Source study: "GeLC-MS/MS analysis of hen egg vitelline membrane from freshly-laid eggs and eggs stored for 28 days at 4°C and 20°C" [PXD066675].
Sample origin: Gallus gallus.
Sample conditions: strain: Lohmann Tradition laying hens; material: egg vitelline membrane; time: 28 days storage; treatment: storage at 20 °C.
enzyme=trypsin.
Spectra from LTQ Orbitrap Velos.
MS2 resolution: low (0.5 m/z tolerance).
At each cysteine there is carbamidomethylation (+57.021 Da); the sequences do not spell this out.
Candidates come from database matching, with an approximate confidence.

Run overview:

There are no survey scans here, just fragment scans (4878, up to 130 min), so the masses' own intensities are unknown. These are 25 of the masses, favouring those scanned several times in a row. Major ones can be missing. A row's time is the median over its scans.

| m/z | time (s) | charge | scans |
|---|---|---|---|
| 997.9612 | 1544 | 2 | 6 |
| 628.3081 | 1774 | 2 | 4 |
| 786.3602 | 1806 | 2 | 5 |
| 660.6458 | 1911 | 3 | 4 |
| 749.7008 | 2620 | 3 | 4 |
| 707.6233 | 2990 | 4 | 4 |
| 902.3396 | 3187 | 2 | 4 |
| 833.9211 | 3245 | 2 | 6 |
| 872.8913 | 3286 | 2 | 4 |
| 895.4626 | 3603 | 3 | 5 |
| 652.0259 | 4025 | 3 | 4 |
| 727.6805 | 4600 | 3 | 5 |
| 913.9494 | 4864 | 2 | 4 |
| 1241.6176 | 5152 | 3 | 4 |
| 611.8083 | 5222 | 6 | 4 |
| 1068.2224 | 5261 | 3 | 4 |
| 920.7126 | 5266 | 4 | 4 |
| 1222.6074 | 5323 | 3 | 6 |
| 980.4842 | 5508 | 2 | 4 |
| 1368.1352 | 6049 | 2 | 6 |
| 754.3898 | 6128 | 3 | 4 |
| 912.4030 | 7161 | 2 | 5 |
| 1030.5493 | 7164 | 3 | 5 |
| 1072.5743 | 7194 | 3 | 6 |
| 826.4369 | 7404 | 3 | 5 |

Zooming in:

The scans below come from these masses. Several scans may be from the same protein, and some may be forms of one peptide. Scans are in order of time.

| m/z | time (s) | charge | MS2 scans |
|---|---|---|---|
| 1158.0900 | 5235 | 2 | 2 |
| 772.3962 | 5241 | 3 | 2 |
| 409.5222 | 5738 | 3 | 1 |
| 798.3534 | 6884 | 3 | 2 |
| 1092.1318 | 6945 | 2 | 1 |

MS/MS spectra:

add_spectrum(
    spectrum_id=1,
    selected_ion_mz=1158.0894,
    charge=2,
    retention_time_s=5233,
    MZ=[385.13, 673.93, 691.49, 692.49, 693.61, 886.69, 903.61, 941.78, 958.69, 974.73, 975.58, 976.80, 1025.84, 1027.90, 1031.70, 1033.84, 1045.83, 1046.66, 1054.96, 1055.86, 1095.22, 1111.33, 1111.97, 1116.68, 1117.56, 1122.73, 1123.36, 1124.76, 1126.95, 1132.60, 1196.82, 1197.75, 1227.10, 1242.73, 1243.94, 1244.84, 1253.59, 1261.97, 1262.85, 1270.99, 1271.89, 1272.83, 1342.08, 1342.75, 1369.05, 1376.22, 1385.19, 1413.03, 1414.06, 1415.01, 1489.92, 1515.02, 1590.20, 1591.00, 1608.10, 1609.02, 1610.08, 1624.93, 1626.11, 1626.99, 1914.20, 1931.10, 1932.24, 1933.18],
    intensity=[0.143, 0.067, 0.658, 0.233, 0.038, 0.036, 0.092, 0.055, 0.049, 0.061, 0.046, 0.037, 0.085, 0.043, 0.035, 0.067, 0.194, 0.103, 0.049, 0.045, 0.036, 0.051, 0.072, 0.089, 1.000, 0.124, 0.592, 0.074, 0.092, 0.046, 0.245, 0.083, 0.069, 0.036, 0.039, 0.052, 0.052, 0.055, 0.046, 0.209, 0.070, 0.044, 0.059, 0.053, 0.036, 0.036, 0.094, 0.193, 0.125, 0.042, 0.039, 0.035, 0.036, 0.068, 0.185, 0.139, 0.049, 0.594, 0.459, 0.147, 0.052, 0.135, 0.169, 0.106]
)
ID: RIDLSNNQISEAAPDAFQGLR
Probability correct: 0.90
From: Slit homolog 2 protein (SLIT2, A0A8V0Y6V4)
Peak annotations: y6 at 691.49; b15 at 1624.93; b15 isotope at 1626.11; y6 isotope at 692.49; b11 at 1270.99; y10 at 1045.83; b13 at 1413.03; y18 isotope at 1932.24; b3 at 385.13; y18 at 1931.10; b13 isotope at 1414.06; y10 isotope at 1046.66; y8 at 903.61; b10-NH3 at 1124.76; b11 isotope at 1271.89; y9 at 974.73; b8 at 941.78; y12-NH3 at 1244.84; y18-NH3 at 1914.20; b11-NH3 at 1253.59; y9 isotope at 975.58; a11 at 1242.73; y8-NH3 at 886.69

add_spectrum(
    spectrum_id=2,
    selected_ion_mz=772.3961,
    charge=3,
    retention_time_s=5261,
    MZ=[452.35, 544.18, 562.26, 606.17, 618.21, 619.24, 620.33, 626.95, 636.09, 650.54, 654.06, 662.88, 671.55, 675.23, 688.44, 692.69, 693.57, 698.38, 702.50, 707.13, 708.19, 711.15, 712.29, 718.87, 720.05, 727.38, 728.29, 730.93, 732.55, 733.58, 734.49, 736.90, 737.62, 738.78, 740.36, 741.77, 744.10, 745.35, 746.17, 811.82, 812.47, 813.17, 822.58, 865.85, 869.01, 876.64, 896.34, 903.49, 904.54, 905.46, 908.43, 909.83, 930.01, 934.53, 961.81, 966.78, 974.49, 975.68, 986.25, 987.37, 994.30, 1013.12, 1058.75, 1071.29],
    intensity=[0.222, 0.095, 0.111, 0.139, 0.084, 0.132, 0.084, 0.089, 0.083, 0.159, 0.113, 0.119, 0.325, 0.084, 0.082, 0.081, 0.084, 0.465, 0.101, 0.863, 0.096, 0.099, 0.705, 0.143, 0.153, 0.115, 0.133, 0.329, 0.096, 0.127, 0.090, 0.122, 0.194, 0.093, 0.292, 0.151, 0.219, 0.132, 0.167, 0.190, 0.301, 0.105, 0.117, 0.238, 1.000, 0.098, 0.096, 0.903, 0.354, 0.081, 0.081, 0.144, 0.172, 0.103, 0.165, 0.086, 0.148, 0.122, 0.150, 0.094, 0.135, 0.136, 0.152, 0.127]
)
ID: RIDLSNNQISEAAPDAFQGLR
Probability correct: 0.90
From: Slit homolog 2 protein (SLIT2, A0A8V0Y6V4)
Peak annotations: y8 at 903.49; b13(2+) at 707.13; y8 isotope at 904.54; b12(2+) at 671.55; y16(2+) at 865.85; b18(2+) at 986.25; y9 at 974.49; b20(2+) or y20-H2O(2+) at 1071.29; b15(2+) or b7 at 813.17; b11(2+) at 636.09

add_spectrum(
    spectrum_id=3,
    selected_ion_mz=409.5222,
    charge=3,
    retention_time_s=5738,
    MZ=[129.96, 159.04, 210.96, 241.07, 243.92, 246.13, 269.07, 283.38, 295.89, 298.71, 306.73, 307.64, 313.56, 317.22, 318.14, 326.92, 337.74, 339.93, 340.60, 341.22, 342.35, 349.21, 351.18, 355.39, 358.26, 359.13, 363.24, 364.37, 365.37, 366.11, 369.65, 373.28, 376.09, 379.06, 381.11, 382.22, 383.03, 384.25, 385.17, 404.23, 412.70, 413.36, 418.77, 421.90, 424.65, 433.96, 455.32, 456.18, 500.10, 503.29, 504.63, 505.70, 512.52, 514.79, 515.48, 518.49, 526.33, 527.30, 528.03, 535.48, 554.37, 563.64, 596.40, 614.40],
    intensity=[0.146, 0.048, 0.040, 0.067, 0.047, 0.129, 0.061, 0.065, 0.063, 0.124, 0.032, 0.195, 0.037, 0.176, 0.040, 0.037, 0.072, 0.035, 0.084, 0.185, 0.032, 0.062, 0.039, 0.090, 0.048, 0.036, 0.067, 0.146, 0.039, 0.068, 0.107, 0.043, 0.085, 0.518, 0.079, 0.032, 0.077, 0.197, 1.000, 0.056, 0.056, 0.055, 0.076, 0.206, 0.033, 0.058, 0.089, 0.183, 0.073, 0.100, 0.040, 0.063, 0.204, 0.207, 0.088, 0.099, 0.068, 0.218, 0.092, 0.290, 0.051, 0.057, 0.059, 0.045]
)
ID: none found

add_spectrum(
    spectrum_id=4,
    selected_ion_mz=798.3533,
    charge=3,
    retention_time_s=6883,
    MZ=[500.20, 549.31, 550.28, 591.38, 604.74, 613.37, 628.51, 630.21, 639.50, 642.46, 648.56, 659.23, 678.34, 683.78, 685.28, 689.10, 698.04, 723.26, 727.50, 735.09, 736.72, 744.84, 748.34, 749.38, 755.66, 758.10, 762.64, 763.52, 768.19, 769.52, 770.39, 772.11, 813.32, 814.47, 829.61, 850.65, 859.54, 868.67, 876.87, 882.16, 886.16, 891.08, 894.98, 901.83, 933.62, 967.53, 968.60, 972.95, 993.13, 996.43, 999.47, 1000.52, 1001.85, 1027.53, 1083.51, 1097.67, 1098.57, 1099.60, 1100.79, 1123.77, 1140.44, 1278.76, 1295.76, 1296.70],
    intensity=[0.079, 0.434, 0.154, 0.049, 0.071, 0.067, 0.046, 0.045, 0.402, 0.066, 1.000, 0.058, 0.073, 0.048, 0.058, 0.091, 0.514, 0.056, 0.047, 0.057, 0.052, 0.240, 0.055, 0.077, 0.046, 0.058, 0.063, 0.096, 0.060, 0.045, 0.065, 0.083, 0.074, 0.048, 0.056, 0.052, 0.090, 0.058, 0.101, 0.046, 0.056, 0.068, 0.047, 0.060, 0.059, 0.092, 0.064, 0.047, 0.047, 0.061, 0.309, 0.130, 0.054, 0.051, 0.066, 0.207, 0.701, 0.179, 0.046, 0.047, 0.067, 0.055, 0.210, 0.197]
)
ID: GDPDGCGPGWVPTPGGCLGFFSR
Probability correct: 0.90
From: Ovocleidin-17 (OC17, V5NUE7)
Peak annotations: y12(2+) at 648.56; b11 at 1098.57; y13(2+) at 698.04; y10(2+) or b11(2+) at 549.31; y12-H2O(2+) at 639.50; b10 at 999.47; y12 at 1295.76; y10 at 1097.67; b11 isotope at 1099.60; y18-H2O(2+) at 967.53; y13-H2O(2+) or b14-NH3(2+) at 689.10; b9 at 813.32; b18(2+) at 891.08; y5 at 613.37; b7 at 659.23; b9 isotope at 814.47; b20(2+) at 993.13

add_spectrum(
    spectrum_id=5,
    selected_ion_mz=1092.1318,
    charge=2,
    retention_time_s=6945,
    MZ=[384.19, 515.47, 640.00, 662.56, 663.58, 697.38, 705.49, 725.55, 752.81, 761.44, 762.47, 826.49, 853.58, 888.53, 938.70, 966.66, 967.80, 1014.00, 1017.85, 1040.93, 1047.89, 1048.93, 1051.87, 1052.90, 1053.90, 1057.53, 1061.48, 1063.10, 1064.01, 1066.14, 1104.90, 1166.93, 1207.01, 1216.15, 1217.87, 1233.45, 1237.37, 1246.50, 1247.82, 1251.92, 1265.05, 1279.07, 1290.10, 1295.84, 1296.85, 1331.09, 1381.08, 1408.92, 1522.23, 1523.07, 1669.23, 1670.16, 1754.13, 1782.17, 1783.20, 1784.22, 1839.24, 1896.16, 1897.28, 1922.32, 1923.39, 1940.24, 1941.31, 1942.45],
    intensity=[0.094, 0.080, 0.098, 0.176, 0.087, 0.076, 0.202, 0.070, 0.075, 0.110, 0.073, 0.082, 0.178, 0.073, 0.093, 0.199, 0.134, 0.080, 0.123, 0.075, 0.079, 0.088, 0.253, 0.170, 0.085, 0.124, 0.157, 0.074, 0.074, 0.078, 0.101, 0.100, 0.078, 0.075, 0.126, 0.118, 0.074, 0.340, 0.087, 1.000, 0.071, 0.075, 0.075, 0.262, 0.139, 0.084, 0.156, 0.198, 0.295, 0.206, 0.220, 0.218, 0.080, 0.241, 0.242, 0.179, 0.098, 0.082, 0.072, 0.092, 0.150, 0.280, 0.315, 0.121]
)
ID: LNRNNLQLLSELLFLGTPK
Probability correct: 0.99
From: Slit homolog 2 protein (SLIT2, A0A8V0Y6V4)
Peak annotations: b17 isotope at 1941.31; b17 at 1940.24; b11 at 1295.84; b15 isotope at 1783.20; b15 at 1782.17; b8 at 966.66; b12 at 1408.92; b7 at 853.58; y6 at 662.56; b11 isotope at 1296.85; b8 isotope at 967.80; y11 at 1217.87; y9 at 1017.85; y10 at 1104.90; b10 at 1166.93; b16 at 1839.24; a8 at 938.70; y6 isotope at 663.58; y12 at 1331.09; y5 at 515.47; a15 at 1754.13; y8 at 888.53; b6 at 725.55

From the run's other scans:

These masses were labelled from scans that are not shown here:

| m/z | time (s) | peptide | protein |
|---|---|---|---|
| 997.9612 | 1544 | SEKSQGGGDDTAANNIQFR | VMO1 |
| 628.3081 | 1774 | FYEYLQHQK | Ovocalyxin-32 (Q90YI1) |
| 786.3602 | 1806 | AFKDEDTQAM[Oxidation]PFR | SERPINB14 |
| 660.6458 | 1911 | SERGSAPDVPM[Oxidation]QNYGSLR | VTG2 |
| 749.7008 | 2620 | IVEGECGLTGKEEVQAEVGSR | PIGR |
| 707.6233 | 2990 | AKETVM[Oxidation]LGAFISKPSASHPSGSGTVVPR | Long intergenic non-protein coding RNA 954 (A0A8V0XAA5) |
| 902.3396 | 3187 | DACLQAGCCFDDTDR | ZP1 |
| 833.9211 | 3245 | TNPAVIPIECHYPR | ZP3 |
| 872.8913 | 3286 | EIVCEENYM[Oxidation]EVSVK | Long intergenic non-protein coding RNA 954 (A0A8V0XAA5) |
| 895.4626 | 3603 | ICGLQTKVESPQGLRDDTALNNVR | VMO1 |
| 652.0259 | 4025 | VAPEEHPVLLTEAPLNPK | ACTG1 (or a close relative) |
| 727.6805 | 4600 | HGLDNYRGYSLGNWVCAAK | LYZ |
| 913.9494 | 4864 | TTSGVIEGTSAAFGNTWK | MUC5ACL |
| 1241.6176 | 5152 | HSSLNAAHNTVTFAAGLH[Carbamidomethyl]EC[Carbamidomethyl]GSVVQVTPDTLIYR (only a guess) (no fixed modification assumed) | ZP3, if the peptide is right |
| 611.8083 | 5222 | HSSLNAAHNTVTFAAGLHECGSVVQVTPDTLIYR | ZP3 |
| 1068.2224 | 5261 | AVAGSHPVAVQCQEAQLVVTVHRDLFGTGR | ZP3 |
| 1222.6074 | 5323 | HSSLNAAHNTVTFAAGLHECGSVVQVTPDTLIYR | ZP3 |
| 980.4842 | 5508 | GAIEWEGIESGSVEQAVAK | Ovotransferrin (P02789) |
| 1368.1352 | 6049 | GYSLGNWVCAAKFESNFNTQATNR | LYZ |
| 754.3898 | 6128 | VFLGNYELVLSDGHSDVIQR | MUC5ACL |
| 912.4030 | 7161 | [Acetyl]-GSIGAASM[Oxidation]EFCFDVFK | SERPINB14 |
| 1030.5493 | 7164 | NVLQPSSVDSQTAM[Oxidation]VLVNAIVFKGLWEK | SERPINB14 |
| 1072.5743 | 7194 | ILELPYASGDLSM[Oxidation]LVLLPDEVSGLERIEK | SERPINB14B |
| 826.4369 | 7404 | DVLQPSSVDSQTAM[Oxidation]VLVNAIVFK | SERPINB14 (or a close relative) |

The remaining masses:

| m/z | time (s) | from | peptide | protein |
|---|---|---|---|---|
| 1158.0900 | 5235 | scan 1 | RIDLSNNQISEAAPDAFQGLR | SLIT2 |
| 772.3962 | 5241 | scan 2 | RIDLSNNQISEAAPDAFQGLR | SLIT2 |
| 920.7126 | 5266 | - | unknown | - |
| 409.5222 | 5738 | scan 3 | unknown | - |
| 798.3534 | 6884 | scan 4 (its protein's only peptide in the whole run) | GDPDGCGPGWVPTPGGCLGFFSR | OC17 (rests on one peptide) |
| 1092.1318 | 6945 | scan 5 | LNRNNLQLLSELLFLGTPK | SLIT2 |

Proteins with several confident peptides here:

- Scans 1, 2 and 5: 2 peptides of Slit homolog 2 protein (SLIT2, A0A8V0Y6V4). These scans cover residues 109-127 and 331-351 of its 1533 residues.